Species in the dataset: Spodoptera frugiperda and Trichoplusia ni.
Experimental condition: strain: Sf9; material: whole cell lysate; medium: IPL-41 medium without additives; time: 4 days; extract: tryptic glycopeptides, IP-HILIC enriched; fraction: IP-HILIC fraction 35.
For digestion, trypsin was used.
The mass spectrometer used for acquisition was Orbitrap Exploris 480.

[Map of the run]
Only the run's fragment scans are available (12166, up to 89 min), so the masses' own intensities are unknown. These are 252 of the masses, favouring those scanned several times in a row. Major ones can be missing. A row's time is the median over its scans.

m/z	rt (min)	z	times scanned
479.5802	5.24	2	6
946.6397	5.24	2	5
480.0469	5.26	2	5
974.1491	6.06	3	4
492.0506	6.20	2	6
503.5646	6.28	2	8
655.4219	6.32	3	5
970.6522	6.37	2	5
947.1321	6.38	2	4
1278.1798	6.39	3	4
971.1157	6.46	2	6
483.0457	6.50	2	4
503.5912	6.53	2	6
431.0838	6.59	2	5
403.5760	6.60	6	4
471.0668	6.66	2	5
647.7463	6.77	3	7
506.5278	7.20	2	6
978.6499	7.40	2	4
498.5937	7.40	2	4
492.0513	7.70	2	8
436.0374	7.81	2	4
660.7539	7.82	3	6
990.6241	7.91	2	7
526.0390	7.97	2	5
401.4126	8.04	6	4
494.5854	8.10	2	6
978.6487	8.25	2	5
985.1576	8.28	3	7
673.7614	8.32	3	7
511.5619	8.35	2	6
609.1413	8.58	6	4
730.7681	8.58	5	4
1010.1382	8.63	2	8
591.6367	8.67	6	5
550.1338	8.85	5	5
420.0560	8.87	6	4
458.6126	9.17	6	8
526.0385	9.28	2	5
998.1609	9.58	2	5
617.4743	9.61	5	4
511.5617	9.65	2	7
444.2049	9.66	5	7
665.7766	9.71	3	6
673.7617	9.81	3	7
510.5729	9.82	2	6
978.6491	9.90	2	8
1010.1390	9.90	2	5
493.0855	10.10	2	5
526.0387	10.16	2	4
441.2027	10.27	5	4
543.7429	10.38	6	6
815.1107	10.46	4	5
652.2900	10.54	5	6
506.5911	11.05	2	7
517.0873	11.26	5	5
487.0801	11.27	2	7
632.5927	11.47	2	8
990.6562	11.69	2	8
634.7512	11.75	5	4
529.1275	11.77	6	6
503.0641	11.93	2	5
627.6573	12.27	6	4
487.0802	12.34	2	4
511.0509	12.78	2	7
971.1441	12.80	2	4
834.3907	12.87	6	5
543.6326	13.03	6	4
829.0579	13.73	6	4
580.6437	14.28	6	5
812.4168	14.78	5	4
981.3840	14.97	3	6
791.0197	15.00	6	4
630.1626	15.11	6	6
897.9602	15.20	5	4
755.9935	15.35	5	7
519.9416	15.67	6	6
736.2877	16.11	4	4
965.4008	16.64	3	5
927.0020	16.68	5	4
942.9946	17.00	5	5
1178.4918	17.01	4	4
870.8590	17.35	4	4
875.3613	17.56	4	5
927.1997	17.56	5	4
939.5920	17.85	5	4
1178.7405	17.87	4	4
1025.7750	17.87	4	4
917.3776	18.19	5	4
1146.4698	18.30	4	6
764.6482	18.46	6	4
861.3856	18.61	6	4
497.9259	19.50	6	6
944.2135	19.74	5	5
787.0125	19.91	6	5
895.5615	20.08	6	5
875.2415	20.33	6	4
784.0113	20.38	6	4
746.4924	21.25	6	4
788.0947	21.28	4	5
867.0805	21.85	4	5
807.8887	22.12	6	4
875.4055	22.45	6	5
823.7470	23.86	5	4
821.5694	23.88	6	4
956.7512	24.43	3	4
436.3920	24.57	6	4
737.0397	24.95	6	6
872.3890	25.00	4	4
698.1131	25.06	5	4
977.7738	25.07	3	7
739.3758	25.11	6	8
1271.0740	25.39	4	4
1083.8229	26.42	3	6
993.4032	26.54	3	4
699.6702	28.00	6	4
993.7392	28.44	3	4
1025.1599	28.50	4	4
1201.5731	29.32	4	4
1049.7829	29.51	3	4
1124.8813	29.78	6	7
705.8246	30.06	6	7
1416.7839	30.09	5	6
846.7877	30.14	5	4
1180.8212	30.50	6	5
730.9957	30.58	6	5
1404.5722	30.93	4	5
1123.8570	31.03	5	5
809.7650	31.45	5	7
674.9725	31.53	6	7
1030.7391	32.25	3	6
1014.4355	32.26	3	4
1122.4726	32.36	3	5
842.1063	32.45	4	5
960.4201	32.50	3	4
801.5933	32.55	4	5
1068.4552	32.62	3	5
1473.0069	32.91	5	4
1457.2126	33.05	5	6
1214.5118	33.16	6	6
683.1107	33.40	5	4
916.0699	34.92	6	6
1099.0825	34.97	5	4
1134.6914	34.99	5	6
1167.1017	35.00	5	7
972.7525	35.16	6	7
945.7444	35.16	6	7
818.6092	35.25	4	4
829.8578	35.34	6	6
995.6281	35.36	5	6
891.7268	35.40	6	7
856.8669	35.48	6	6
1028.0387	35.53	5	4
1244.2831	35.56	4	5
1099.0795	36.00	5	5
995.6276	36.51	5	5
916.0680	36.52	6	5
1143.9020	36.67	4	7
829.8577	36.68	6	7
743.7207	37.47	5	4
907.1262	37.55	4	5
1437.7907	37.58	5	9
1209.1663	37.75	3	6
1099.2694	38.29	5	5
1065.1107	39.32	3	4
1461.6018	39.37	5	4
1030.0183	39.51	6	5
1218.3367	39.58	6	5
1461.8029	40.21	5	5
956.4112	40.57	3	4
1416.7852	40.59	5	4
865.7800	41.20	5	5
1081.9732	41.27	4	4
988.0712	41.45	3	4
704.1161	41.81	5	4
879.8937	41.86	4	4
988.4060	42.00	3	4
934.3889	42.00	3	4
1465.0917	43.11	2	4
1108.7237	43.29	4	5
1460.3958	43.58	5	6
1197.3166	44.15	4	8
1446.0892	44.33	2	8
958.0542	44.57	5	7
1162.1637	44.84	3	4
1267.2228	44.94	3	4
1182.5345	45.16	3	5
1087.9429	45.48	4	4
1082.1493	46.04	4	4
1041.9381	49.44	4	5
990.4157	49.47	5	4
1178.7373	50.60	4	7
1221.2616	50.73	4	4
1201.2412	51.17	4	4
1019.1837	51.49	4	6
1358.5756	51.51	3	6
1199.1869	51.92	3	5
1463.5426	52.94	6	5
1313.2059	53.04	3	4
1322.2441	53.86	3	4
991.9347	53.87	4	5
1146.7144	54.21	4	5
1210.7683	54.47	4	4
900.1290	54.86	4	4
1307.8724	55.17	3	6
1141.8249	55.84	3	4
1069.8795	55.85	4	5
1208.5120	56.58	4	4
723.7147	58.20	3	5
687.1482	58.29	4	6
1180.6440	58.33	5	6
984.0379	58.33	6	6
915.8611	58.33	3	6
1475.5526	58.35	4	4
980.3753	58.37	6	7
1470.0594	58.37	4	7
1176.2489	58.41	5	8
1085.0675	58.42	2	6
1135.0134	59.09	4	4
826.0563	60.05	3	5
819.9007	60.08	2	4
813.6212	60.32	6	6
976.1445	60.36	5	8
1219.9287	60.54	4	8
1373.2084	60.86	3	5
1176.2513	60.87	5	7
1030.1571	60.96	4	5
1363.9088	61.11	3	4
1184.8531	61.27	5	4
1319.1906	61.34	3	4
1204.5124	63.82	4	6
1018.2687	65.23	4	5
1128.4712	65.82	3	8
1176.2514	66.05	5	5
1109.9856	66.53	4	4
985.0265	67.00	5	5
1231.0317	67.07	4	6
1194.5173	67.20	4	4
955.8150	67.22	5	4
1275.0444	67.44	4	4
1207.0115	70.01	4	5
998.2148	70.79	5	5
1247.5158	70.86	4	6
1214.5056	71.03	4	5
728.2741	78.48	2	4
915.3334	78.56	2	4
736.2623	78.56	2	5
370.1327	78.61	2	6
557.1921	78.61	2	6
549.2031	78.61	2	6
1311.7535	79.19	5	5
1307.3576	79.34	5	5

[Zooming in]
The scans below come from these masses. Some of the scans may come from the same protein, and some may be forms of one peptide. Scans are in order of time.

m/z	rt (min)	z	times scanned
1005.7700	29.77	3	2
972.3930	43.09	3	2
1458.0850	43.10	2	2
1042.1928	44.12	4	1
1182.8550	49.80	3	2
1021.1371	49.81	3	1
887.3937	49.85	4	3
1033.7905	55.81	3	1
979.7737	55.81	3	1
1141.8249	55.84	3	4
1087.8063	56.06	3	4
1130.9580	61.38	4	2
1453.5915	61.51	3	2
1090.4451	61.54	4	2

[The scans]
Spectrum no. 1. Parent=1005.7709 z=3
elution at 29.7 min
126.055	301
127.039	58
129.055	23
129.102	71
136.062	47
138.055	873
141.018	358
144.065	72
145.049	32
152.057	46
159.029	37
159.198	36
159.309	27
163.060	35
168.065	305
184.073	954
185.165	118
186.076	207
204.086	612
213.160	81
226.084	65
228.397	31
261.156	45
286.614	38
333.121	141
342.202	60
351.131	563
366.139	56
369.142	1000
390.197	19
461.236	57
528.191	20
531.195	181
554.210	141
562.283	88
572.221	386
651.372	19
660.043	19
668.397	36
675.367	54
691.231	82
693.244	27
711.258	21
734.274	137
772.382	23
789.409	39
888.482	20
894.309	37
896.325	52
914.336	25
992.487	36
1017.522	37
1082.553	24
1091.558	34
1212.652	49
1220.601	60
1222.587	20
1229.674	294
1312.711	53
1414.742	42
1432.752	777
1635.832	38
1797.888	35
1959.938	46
Matched peaks:
mz,ion
261.156,y2+ +NK
390.197,y3+ +E
461.236,y4+ +A
562.283,y5+ +T
675.367,y6+ +L
789.409,y7+ +N
888.482,y8+ +V
1017.522,y9+ +E
213.160,b2+ +IV
342.202,b3+ +E
668.397,b6+ +VNL
129.102,y1-H2O+
772.382,y7-NH3+
651.372,b6-NH3+
185.165,a2+
138.055,HexNAc fragment oxonium
144.065,HexNAc fragment oxonium
168.065,HexNAc-2H2O oxonium
186.076,HexNAc-H2O oxonium
204.086,HexNAc oxonium
366.139,HexHexNAc oxonium
528.191,Hex2HexNAc oxonium
1229.674,Y0+
1432.752,Y1+
1635.832,Y2+
1797.888,Y3+
1959.938,Y4+
ID: IVEVN[Glycan:HexNAc4Hex6]LTAENK via the M+1 peak
Match probability: 90%
From: Transmembrane 9 superfamily member (LOC118269116, A0A9R0D4G3)

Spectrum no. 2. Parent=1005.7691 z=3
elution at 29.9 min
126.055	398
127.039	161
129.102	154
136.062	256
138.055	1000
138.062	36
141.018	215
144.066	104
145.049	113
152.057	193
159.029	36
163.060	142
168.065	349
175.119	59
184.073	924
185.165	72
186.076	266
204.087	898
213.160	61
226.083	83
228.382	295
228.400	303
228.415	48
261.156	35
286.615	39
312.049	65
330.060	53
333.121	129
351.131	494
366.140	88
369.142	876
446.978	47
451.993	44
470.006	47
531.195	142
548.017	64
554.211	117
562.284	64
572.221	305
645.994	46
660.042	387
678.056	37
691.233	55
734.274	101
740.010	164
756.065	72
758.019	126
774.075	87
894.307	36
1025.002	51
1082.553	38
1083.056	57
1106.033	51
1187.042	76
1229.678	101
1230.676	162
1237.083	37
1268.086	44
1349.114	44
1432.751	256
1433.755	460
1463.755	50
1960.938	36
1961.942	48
Matched peaks:
mz,ion
261.156,y2+ +NK
562.284,y5+ +TAE
213.160,b2+ +IV
129.102,y1-H2O+
185.165,a2+
138.055,HexNAc fragment oxonium
144.066,HexNAc fragment oxonium
168.065,HexNAc-2H2O oxonium
186.076,HexNAc-H2O oxonium
204.087,HexNAc oxonium
366.140,HexHexNAc oxonium
1229.678,Y0+
1432.751,Y1+
1230.676,Y0+ isotope
1433.755,Y1+ isotope
ID: IVEVN[Glycan:HexNAc4Hex6]LTAENK via the M+1 peak
Match probability: 90%
From: Transmembrane 9 superfamily member (LOC118269116, A0A9R0D4G3)

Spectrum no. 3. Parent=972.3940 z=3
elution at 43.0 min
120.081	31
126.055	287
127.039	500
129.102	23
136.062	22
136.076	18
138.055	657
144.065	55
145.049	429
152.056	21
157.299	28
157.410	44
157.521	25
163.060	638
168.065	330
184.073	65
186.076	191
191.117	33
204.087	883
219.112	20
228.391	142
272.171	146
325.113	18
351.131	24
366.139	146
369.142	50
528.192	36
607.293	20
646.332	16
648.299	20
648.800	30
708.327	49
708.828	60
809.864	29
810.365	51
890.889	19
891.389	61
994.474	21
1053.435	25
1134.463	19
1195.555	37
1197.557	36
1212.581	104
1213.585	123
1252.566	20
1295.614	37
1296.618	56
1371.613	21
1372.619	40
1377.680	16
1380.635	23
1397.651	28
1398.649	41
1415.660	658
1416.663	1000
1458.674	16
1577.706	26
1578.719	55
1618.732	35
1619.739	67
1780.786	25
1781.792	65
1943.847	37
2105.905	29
Matched peaks:
mz,ion
272.171,y2+ +PR
646.332,y5+ +C[Carbamidomethyl]TI
994.474,y8+ +SFN
219.112,b2+ +AF
191.117,a2+
138.055,HexNAc fragment oxonium
144.065,HexNAc fragment oxonium
168.065,HexNAc-2H2O oxonium
186.076,HexNAc-H2O oxonium
204.087,HexNAc oxonium
366.139,HexHexNAc oxonium
528.192,Hex2HexNAc oxonium
648.299,Y4+++
708.327,Y1++
809.864,Y2++
890.889,Y3++
1212.581,Y0+
1415.660,Y1+
1618.732,Y2+
1780.786,Y3+
120.081,immonium F
708.828,Y1++ isotope
810.365,Y2++ isotope
1213.585,Y0+ isotope
1416.663,Y1+ isotope
1619.739,Y2+ isotope
ID: AFSFN[Glycan:HexNAc2Hex8]C[Carbamidomethyl]TIPR
Match probability: 90%
From: Basigin (LOC118265889, A0A9R0CZL7)

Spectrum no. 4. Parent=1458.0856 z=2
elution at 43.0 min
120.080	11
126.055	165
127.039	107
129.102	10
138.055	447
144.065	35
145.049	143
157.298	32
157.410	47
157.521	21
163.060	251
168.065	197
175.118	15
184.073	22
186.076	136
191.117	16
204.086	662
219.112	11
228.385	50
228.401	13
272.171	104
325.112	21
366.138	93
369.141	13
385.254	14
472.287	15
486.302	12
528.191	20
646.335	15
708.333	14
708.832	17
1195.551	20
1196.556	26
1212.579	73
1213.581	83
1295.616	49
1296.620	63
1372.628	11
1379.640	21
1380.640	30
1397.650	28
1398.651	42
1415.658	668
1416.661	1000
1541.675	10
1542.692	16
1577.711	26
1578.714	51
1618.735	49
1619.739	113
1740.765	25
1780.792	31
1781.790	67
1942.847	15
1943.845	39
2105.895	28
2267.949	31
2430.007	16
Matched peaks:
mz,ion
175.118,y1+ +R
272.171,y2+ +P
385.254,y3+ +I
486.302,y4+ +T
646.335,y5+ +C[Carbamidomethyl]
219.112,b2+ +AF
191.117,a2+
138.055,HexNAc fragment oxonium
144.065,HexNAc fragment oxonium
168.065,HexNAc-2H2O oxonium
186.076,HexNAc-H2O oxonium
204.086,HexNAc oxonium
366.138,HexHexNAc oxonium
528.191,Hex2HexNAc oxonium
708.333,Y1++
1212.579,Y0+
1415.658,Y1+
1618.735,Y2+
1780.792,Y3+
1942.847,Y4+
120.080,immonium F
708.832,Y1++ isotope
1213.581,Y0+ isotope
1416.661,Y1+ isotope
ID: AFSFN[Glycan:HexNAc2Hex8]C[Carbamidomethyl]TIPR
Match probability: 90%
From: Basigin (LOC118265889, A0A9R0CZL7)

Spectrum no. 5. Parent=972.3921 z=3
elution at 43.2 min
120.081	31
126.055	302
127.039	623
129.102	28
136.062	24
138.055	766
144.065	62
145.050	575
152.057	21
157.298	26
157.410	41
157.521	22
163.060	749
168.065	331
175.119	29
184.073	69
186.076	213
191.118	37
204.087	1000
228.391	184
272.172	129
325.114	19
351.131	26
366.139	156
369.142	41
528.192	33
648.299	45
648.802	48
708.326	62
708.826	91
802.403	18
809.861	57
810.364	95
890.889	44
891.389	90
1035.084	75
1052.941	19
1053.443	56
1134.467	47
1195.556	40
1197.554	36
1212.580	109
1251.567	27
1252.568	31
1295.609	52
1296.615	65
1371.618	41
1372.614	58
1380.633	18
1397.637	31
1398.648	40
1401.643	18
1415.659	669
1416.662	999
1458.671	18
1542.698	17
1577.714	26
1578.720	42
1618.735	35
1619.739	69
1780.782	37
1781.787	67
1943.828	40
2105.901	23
Matched peaks:
mz,ion
175.119,y1+ +R
272.172,y2+ +P
191.118,a2+
138.055,HexNAc fragment oxonium
144.065,HexNAc fragment oxonium
168.065,HexNAc-2H2O oxonium
186.076,HexNAc-H2O oxonium
204.087,HexNAc oxonium
366.139,HexHexNAc oxonium
528.192,Hex2HexNAc oxonium
648.299,Y4+++
708.326,Y1++
809.861,Y2++
890.889,Y3++
1052.941,Y5++
1212.580,Y0+
1415.659,Y1+
1618.735,Y2+
1780.782,Y3+
120.081,immonium F
708.826,Y1++ isotope
810.364,Y2++ isotope
891.389,Y3++ isotope
1416.662,Y1+ isotope
1781.787,Y3+ isotope
ID: AFSFN[Glycan:HexNAc2Hex8]C[Carbamidomethyl]TIPR
Match probability: 90%
From: Basigin (LOC118265889, A0A9R0CZL7)

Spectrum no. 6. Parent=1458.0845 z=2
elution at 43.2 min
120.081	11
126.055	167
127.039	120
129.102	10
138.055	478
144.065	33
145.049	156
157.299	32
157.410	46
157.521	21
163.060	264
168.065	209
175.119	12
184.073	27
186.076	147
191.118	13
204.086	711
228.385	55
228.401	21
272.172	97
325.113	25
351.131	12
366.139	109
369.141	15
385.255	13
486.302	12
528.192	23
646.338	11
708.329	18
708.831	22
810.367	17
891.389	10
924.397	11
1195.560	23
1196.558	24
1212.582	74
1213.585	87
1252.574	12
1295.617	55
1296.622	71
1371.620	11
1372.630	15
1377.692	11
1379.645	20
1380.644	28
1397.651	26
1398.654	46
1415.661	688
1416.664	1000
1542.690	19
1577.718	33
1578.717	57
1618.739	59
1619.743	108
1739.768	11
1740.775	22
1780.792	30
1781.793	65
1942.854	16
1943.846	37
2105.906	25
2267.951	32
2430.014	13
Matched peaks:
mz,ion
175.119,y1+ +R
272.172,y2+ +P
385.255,y3+ +I
486.302,y4+ +T
646.338,y5+ +C[Carbamidomethyl]
924.397,b8-NH3+
191.118,a2+
138.055,HexNAc fragment oxonium
144.065,HexNAc fragment oxonium
168.065,HexNAc-2H2O oxonium
186.076,HexNAc-H2O oxonium
204.086,HexNAc oxonium
366.139,HexHexNAc oxonium
528.192,Hex2HexNAc oxonium
708.329,Y1++
1212.582,Y0+
1415.661,Y1+
1618.739,Y2+
1780.792,Y3+
1942.854,Y4+
120.081,immonium F
708.831,Y1++ isotope
1213.585,Y0+ isotope
1416.664,Y1+ isotope
1619.743,Y2+ isotope
ID: AFSFN[Glycan:HexNAc2Hex8]C[Carbamidomethyl]TIPR
Match probability: 90%
From: Basigin (LOC118265889, A0A9R0CZL7)

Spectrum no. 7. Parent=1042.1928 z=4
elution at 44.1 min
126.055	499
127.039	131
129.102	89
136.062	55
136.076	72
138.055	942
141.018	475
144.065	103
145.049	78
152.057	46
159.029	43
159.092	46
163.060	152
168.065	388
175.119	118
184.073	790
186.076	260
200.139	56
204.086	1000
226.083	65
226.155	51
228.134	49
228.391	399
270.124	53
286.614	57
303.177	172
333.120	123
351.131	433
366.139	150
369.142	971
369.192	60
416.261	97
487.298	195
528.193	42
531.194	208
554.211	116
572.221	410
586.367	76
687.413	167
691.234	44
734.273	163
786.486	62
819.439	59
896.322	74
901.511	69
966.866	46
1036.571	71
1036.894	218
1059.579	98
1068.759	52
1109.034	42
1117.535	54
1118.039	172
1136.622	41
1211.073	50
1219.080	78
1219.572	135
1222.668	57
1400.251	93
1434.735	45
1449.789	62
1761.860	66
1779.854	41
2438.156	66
Matched peaks:
mz,ion
175.119,y1+ +R
303.177,y3+ +GA
416.261,y4+ +L
487.298,y5+ +A
586.367,y6+ +V
687.413,y7+ +T
786.486,y8+ +V
901.511,y9+ +D
1059.579,y11+ +GT
270.124,b2-H2O+
369.192,b3-H2O+
138.055,HexNAc fragment oxonium
144.065,HexNAc fragment oxonium
168.065,HexNAc-2H2O oxonium
186.076,HexNAc-H2O oxonium
204.086,HexNAc oxonium
366.139,HexHexNAc oxonium
528.193,Hex2HexNAc oxonium
1117.535,Y0++
1219.080,Y1++
159.092,immonium W
1219.572,Y1++ isotope
ID: WTVANSSEEGNGTDVTVALGAR plus an N-glycan near 1931 Da; its composition is open, taking the precursor as the M+1 isotope peak
Match probability: 90%
From: Basigin (LOC118265889, A0A9R0CZL7)

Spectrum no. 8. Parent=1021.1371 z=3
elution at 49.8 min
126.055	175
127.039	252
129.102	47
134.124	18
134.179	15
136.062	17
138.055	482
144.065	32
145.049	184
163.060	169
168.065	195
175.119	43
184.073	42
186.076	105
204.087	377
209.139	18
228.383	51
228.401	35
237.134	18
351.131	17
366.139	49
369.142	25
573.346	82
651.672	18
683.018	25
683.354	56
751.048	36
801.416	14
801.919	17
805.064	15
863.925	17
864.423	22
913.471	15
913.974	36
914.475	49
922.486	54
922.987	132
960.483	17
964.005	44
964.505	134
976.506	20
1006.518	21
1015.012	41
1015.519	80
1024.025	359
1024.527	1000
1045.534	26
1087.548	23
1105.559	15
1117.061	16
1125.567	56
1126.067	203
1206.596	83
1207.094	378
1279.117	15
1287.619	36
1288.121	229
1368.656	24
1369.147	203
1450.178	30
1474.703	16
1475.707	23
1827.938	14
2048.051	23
Matched peaks:
mz,ion
175.119,y1+ +R
573.346,y4+ +LRE
801.416,y13++
138.055,HexNAc fragment oxonium
144.065,HexNAc fragment oxonium
168.065,HexNAc-2H2O oxonium
186.076,HexNAc-H2O oxonium
204.087,HexNAc oxonium
366.139,HexHexNAc oxonium
683.018,Y1+++
922.486,Y0++
1024.025,Y1++
1125.567,Y2++
1206.596,Y3++
1287.619,Y4++
1368.656,Y5++
683.354,Y1+++ isotope
801.919,y13++ isotope
922.987,Y0++ isotope
1024.527,Y1++ isotope
1126.067,Y2++ isotope
1207.094,Y3++ isotope
1288.121,Y4++ isotope
1369.147,Y5++ isotope
ID: KN[Glycan:HexNAc2Hex5]GTLVEEVWDLRER via the M+1 peak
Match probability: 90%
From: Basigin (LOC118265889, A0A9R0CZL7)

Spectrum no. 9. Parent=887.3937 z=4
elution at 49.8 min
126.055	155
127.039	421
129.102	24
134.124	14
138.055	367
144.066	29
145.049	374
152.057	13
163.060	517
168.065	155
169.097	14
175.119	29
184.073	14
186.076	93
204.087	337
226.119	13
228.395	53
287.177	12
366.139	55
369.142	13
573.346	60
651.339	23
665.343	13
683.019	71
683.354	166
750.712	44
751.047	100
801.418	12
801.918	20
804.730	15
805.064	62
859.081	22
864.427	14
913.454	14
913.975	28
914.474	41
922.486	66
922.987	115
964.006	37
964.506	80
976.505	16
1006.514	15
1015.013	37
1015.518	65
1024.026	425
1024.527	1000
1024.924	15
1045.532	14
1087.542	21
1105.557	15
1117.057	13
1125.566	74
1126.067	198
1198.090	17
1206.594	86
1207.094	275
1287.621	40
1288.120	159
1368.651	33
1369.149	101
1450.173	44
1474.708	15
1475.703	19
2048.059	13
Matched peaks:
mz,ion
175.119,y1+ +R
573.346,y4+ +LRE
287.177,y4++
801.418,y13++
226.119,b2-NH3+
138.055,HexNAc fragment oxonium
144.066,HexNAc fragment oxonium
168.065,HexNAc-2H2O oxonium
186.076,HexNAc-H2O oxonium
204.087,HexNAc oxonium
366.139,HexHexNAc oxonium
683.019,Y1+++
750.712,Y2+++
804.730,Y3+++
922.486,Y0++
1024.026,Y1++
1125.566,Y2++
1206.594,Y3++
1287.621,Y4++
1368.651,Y5++
683.354,Y1+++ isotope
751.047,Y2+++ isotope
801.918,y13++ isotope
922.987,Y0++ isotope
1024.527,Y1++ isotope
1369.149,Y5++ isotope
ID: KN[Glycan:HexNAc2Hex8]GTLVEEVWDLRER
Match probability: 90%
From: Basigin (LOC118265889, A0A9R0CZL7)

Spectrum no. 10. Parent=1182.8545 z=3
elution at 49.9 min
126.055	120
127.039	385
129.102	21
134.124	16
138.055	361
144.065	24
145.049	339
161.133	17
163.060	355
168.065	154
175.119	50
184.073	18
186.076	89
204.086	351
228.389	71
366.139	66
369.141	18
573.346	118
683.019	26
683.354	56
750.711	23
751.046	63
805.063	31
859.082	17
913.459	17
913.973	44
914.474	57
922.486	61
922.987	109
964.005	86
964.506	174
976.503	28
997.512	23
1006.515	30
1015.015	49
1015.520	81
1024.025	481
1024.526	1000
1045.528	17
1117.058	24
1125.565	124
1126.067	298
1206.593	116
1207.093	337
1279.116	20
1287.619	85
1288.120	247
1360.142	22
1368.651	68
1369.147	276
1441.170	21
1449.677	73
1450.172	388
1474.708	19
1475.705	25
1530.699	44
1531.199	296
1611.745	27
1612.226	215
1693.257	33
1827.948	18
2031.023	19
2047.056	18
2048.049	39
Matched peaks: no assignments
ID: no confident match

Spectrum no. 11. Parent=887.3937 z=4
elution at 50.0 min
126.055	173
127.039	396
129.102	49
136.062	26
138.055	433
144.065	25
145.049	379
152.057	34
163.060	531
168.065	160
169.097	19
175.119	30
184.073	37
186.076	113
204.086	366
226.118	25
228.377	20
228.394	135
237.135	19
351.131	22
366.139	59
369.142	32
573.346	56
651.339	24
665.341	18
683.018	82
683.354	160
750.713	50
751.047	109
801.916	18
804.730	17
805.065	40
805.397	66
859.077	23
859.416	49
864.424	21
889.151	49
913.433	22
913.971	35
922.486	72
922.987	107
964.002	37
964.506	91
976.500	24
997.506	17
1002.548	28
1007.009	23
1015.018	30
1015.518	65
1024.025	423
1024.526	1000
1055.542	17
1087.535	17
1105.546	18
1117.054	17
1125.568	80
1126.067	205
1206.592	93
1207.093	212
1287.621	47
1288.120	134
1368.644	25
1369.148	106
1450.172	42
Matched peaks: no assignments
ID: none found

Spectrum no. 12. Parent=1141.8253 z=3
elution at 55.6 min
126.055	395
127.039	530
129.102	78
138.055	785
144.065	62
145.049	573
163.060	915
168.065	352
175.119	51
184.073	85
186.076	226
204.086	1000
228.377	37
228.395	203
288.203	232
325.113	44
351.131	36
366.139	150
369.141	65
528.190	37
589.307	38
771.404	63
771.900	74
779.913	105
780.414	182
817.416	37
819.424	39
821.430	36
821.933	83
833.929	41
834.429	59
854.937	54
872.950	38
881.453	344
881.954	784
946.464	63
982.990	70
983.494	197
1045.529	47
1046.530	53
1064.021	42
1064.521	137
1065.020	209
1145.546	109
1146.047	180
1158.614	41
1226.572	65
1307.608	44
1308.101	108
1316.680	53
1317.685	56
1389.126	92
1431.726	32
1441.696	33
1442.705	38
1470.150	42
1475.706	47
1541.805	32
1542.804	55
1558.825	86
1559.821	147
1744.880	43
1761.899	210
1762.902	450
Matched peaks:
mz,ion
175.119,y1+ +R
288.203,y2+ +L
589.307,y4+ +WD
817.416,y6+ +EV
946.464,y7+ +E
1045.529,y8+ +V
1158.614,y9+ +L
1316.680,y11+ +GT
138.055,HexNAc fragment oxonium
144.065,HexNAc fragment oxonium
168.065,HexNAc-2H2O oxonium
186.076,HexNAc-H2O oxonium
204.086,HexNAc oxonium
366.139,HexHexNAc oxonium
528.190,Hex2HexNAc oxonium
779.913,Y0++
881.453,Y1++
982.990,Y2++
1064.021,Y3++
1558.825,Y0+
1761.899,Y1+
780.414,Y0++ isotope
1046.530,y8+ isotope
1317.685,y11+ isotope
1559.821,Y0+ isotope
ID: KN[Glycan:HexNAc2Hex9]GTLVEEVWDLR
Match probability: 90%
From: Basigin (LOC118265889, A0A9R0CZL7)

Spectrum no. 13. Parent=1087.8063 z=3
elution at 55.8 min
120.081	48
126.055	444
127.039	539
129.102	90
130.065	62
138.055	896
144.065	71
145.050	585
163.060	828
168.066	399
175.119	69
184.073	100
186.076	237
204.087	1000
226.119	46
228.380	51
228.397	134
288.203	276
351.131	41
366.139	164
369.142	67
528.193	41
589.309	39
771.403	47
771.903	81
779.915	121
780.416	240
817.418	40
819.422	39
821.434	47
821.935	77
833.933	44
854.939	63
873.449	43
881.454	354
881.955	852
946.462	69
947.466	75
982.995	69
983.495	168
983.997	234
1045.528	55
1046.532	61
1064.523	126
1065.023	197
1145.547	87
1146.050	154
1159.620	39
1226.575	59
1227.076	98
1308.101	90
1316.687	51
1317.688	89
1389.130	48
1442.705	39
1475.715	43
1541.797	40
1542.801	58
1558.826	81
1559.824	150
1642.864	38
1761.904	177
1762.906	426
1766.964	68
Matched peaks:
mz,ion
175.119,y1+ +R
288.203,y2+ +L
589.309,y4+ +WD
817.418,y6+ +EV
946.462,y7+ +E
1045.528,y8+ +V
1316.687,y11+ +GTL
226.119,b2-NH3+
138.055,HexNAc fragment oxonium
144.065,HexNAc fragment oxonium
168.066,HexNAc-2H2O oxonium
186.076,HexNAc-H2O oxonium
204.087,HexNAc oxonium
366.139,HexHexNAc oxonium
528.193,Hex2HexNAc oxonium
779.915,Y0++
881.454,Y1++
982.995,Y2++
1558.826,Y0+
1761.904,Y1+
947.466,y7+ isotope
1046.532,y8+ isotope
1559.824,Y0+ isotope
ID: KN[Glycan:HexNAc2Hex8]GTLVEEVWDLR
Match probability: 90%
From: Basigin (LOC118265889, A0A9R0CZL7)

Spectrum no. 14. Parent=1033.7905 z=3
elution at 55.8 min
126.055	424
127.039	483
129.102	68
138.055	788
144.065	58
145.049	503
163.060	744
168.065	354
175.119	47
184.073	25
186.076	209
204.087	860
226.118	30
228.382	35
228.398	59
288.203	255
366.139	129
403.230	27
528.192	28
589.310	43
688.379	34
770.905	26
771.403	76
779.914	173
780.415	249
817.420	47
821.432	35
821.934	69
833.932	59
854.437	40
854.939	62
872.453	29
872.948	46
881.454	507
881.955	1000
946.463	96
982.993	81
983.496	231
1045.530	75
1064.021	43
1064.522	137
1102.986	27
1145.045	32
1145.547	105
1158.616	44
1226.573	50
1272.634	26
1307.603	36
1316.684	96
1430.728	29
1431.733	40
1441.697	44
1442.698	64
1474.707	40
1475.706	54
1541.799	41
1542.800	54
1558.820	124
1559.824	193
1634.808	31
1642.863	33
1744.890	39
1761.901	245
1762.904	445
Matched peaks:
mz,ion
175.119,y1+ +R
288.203,y2+ +L
403.230,y3+ +D
589.310,y4+ +W
688.379,y5+ +V
817.420,y6+ +E
946.463,y7+ +E
1045.530,y8+ +V
1158.616,y9+ +L
1316.684,y11+ +GT
1430.728,y12+ +N
226.118,b2-NH3+
138.055,HexNAc fragment oxonium
144.065,HexNAc fragment oxonium
168.065,HexNAc-2H2O oxonium
186.076,HexNAc-H2O oxonium
204.087,HexNAc oxonium
366.139,HexHexNAc oxonium
528.192,Hex2HexNAc oxonium
779.914,Y0++
881.454,Y1++
982.993,Y2++
1064.021,Y3++
1145.045,Y4++
1558.820,Y0+
1761.901,Y1+
780.415,Y0++ isotope
881.955,Y1++ isotope
1431.733,y12+ isotope
1559.824,Y0+ isotope
1762.904,Y1+ isotope
ID: KN[Glycan:HexNAc2Hex7]GTLVEEVWDLR
Match probability: 90%
From: Basigin (LOC118265889, A0A9R0CZL7)

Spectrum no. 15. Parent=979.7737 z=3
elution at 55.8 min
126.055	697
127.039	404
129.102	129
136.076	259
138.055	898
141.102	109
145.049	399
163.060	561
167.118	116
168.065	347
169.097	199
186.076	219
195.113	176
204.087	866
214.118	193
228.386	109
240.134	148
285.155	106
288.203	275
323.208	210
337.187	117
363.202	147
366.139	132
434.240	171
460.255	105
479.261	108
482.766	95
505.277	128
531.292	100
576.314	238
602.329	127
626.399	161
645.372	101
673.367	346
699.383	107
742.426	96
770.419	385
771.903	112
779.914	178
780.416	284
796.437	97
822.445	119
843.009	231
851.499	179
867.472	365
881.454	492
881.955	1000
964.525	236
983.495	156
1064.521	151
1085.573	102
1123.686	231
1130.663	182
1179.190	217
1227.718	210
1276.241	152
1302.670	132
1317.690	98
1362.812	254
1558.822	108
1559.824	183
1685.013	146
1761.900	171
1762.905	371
Matched peaks: no assignments
ID: no reliable match

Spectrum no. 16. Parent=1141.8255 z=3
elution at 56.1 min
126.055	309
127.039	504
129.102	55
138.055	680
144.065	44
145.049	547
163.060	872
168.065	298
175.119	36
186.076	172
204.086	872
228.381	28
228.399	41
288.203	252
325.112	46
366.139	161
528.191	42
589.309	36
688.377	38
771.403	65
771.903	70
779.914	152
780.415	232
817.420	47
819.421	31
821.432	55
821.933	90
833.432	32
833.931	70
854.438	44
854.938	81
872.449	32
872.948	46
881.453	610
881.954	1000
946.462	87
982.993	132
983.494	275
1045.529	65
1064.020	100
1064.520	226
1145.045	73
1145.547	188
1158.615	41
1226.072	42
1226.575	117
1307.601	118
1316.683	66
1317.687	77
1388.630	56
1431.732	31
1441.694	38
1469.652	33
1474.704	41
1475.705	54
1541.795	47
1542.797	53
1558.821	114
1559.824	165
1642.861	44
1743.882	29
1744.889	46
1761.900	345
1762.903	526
Matched peaks:
mz,ion
175.119,y1+ +R
288.203,y2+ +L
589.309,y4+ +WD
688.377,y5+ +V
817.420,y6+ +E
946.462,y7+ +E
1045.529,y8+ +V
1158.615,y9+ +L
1316.683,y11+ +GT
138.055,HexNAc fragment oxonium
144.065,HexNAc fragment oxonium
168.065,HexNAc-2H2O oxonium
186.076,HexNAc-H2O oxonium
204.086,HexNAc oxonium
366.139,HexHexNAc oxonium
528.191,Hex2HexNAc oxonium
779.914,Y0++
881.453,Y1++
982.993,Y2++
1064.020,Y3++
1145.045,Y4++
1226.072,Y5++
1558.821,Y0+
1761.900,Y1+
780.415,Y0++ isotope
881.954,Y1++ isotope
983.494,Y2++ isotope
1064.520,Y3++ isotope
1145.547,Y4++ isotope
1226.575,Y5++ isotope
1317.687,y11+ isotope
1559.824,Y0+ isotope
1762.903,Y1+ isotope
ID: KN[Glycan:HexNAc2Hex9]GTLVEEVWDLR
Match probability: 90%
From: Basigin (LOC118265889, A0A9R0CZL7)

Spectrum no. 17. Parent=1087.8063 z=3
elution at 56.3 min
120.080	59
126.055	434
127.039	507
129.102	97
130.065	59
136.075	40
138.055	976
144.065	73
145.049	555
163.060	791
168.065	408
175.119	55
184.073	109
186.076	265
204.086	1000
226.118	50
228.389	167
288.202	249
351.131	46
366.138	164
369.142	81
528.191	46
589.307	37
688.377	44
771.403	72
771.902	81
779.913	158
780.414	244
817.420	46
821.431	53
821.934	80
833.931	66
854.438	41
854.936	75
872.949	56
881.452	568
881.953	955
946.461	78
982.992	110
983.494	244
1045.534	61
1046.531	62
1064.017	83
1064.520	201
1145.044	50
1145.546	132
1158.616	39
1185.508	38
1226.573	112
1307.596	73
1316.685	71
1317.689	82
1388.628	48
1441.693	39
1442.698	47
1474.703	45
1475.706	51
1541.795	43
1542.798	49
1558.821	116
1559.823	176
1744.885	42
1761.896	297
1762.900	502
Matched peaks:
mz,ion
175.119,y1+ +R
288.202,y2+ +L
589.307,y4+ +WD
688.377,y5+ +V
817.420,y6+ +E
946.461,y7+ +E
1045.534,y8+ +V
1158.616,y9+ +L
1316.685,y11+ +GT
226.118,b2-NH3+
138.055,HexNAc fragment oxonium
144.065,HexNAc fragment oxonium
168.065,HexNAc-2H2O oxonium
186.076,HexNAc-H2O oxonium
204.086,HexNAc oxonium
366.138,HexHexNAc oxonium
528.191,Hex2HexNAc oxonium
779.913,Y0++
881.452,Y1++
982.992,Y2++
1064.017,Y3++
1145.044,Y4++
1558.821,Y0+
1761.896,Y1+
780.414,Y0++ isotope
881.953,Y1++ isotope
983.494,Y2++ isotope
1046.531,y8+ isotope
1064.520,Y3++ isotope
1145.546,Y4++ isotope
1317.689,y11+ isotope
1559.823,Y0+ isotope
1762.900,Y1+ isotope
ID: KN[Glycan:HexNAc2Hex8]GTLVEEVWDLR
Match probability: 90%
From: Basigin (LOC118265889, A0A9R0CZL7)

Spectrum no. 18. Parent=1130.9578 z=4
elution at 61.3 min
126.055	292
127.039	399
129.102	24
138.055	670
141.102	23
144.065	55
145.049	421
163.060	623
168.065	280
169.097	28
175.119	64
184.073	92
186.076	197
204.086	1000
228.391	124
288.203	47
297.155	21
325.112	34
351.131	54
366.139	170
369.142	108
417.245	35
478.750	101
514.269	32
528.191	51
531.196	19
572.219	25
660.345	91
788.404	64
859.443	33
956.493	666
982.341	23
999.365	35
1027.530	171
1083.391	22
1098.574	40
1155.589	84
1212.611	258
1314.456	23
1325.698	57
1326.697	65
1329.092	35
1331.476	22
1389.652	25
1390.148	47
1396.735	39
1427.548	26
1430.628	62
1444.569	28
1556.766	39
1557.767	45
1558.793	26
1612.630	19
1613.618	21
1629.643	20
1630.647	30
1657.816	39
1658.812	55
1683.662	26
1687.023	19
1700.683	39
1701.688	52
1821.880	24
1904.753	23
Matched peaks: no assignments
ID: no peptide assigned

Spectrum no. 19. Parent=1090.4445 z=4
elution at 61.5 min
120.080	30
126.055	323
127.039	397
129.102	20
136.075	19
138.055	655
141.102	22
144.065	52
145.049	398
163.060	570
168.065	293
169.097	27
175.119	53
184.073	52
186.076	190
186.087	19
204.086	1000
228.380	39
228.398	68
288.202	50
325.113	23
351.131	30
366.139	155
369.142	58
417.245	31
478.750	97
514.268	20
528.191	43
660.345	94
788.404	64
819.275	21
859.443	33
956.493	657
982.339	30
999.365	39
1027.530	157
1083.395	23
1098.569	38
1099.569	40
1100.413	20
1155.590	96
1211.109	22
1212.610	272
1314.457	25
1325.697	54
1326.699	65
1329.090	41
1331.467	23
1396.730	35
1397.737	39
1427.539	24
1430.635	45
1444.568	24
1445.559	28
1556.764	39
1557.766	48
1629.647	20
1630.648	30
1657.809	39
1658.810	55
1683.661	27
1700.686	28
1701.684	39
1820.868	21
Matched peaks: no assignments
ID: no peptide assigned

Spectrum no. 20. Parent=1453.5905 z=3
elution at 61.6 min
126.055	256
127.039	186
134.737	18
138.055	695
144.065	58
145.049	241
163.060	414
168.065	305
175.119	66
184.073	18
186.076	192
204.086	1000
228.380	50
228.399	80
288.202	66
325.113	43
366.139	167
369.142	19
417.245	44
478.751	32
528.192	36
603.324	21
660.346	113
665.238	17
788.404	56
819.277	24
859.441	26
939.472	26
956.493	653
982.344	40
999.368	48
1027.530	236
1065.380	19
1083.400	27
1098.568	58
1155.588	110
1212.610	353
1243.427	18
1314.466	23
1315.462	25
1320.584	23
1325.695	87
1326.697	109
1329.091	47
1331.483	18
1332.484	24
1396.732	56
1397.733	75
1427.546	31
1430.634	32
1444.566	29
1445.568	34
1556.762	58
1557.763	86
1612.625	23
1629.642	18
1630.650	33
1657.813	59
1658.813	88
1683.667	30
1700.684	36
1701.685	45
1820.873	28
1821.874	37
Matched peaks: no assignments
ID: no reliable match

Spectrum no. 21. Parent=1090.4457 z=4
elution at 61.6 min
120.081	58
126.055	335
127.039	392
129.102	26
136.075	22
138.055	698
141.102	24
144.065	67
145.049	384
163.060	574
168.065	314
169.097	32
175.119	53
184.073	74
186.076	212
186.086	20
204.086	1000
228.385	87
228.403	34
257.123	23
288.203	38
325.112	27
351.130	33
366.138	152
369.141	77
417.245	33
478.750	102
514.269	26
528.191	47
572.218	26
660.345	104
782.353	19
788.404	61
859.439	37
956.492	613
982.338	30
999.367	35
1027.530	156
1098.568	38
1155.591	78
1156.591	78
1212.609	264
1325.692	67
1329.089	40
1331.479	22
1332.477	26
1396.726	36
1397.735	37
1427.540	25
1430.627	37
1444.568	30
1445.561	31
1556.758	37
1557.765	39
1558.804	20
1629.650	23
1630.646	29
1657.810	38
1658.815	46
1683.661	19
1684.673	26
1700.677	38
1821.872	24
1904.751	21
Matched peaks: no assignments
ID: no reliable match

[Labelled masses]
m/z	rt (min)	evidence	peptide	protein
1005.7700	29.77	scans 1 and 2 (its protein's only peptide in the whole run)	IVEVN[Glycan:HexNAc4Hex6]LTAENK via the M+1 peak	Transmembrane 9 superfamily member (A0A9R0D4G3) (rests on one peptide)
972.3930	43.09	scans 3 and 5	AFSFN[Glycan:HexNAc2Hex8]C[Carbamidomethyl]TIPR	Basigin (A0A9R0CZL7)
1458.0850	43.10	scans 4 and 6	AFSFN[Glycan:HexNAc2Hex8]C[Carbamidomethyl]TIPR	Basigin (A0A9R0CZL7)
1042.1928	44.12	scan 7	WTVANSSEEGNGTDVTVALGAR with an N-glycan of about 1931 Da, composition not settled, taking the precursor as the M+1 isotope peak	Basigin (A0A9R0CZL7)
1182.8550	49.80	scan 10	unknown	-
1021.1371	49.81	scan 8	KN[Glycan:HexNAc2Hex5]GTLVEEVWDLRER via the M+1 peak	Basigin (A0A9R0CZL7)
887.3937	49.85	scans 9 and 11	KN[Glycan:HexNAc2Hex8]GTLVEEVWDLRER	Basigin (A0A9R0CZL7)
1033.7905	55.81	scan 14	KN[Glycan:HexNAc2Hex7]GTLVEEVWDLR	Basigin (A0A9R0CZL7)
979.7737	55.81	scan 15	unknown	-
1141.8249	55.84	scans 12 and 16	KN[Glycan:HexNAc2Hex9]GTLVEEVWDLR	Basigin (A0A9R0CZL7)
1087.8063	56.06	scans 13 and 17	KN[Glycan:HexNAc2Hex8]GTLVEEVWDLR	Basigin (A0A9R0CZL7)
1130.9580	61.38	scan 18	unknown	-
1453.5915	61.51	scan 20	unknown	-
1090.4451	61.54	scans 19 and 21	unknown	-

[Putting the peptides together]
- Scans 3, 4, 5, 6, 7, 8, 9, 12, 13, 14, 16 and 17: 4 peptides of Basigin (LOC118265889, A0A9R0CZL7). These scans cover residues 61-70, 81-95 and 170-191 of its 283 residues.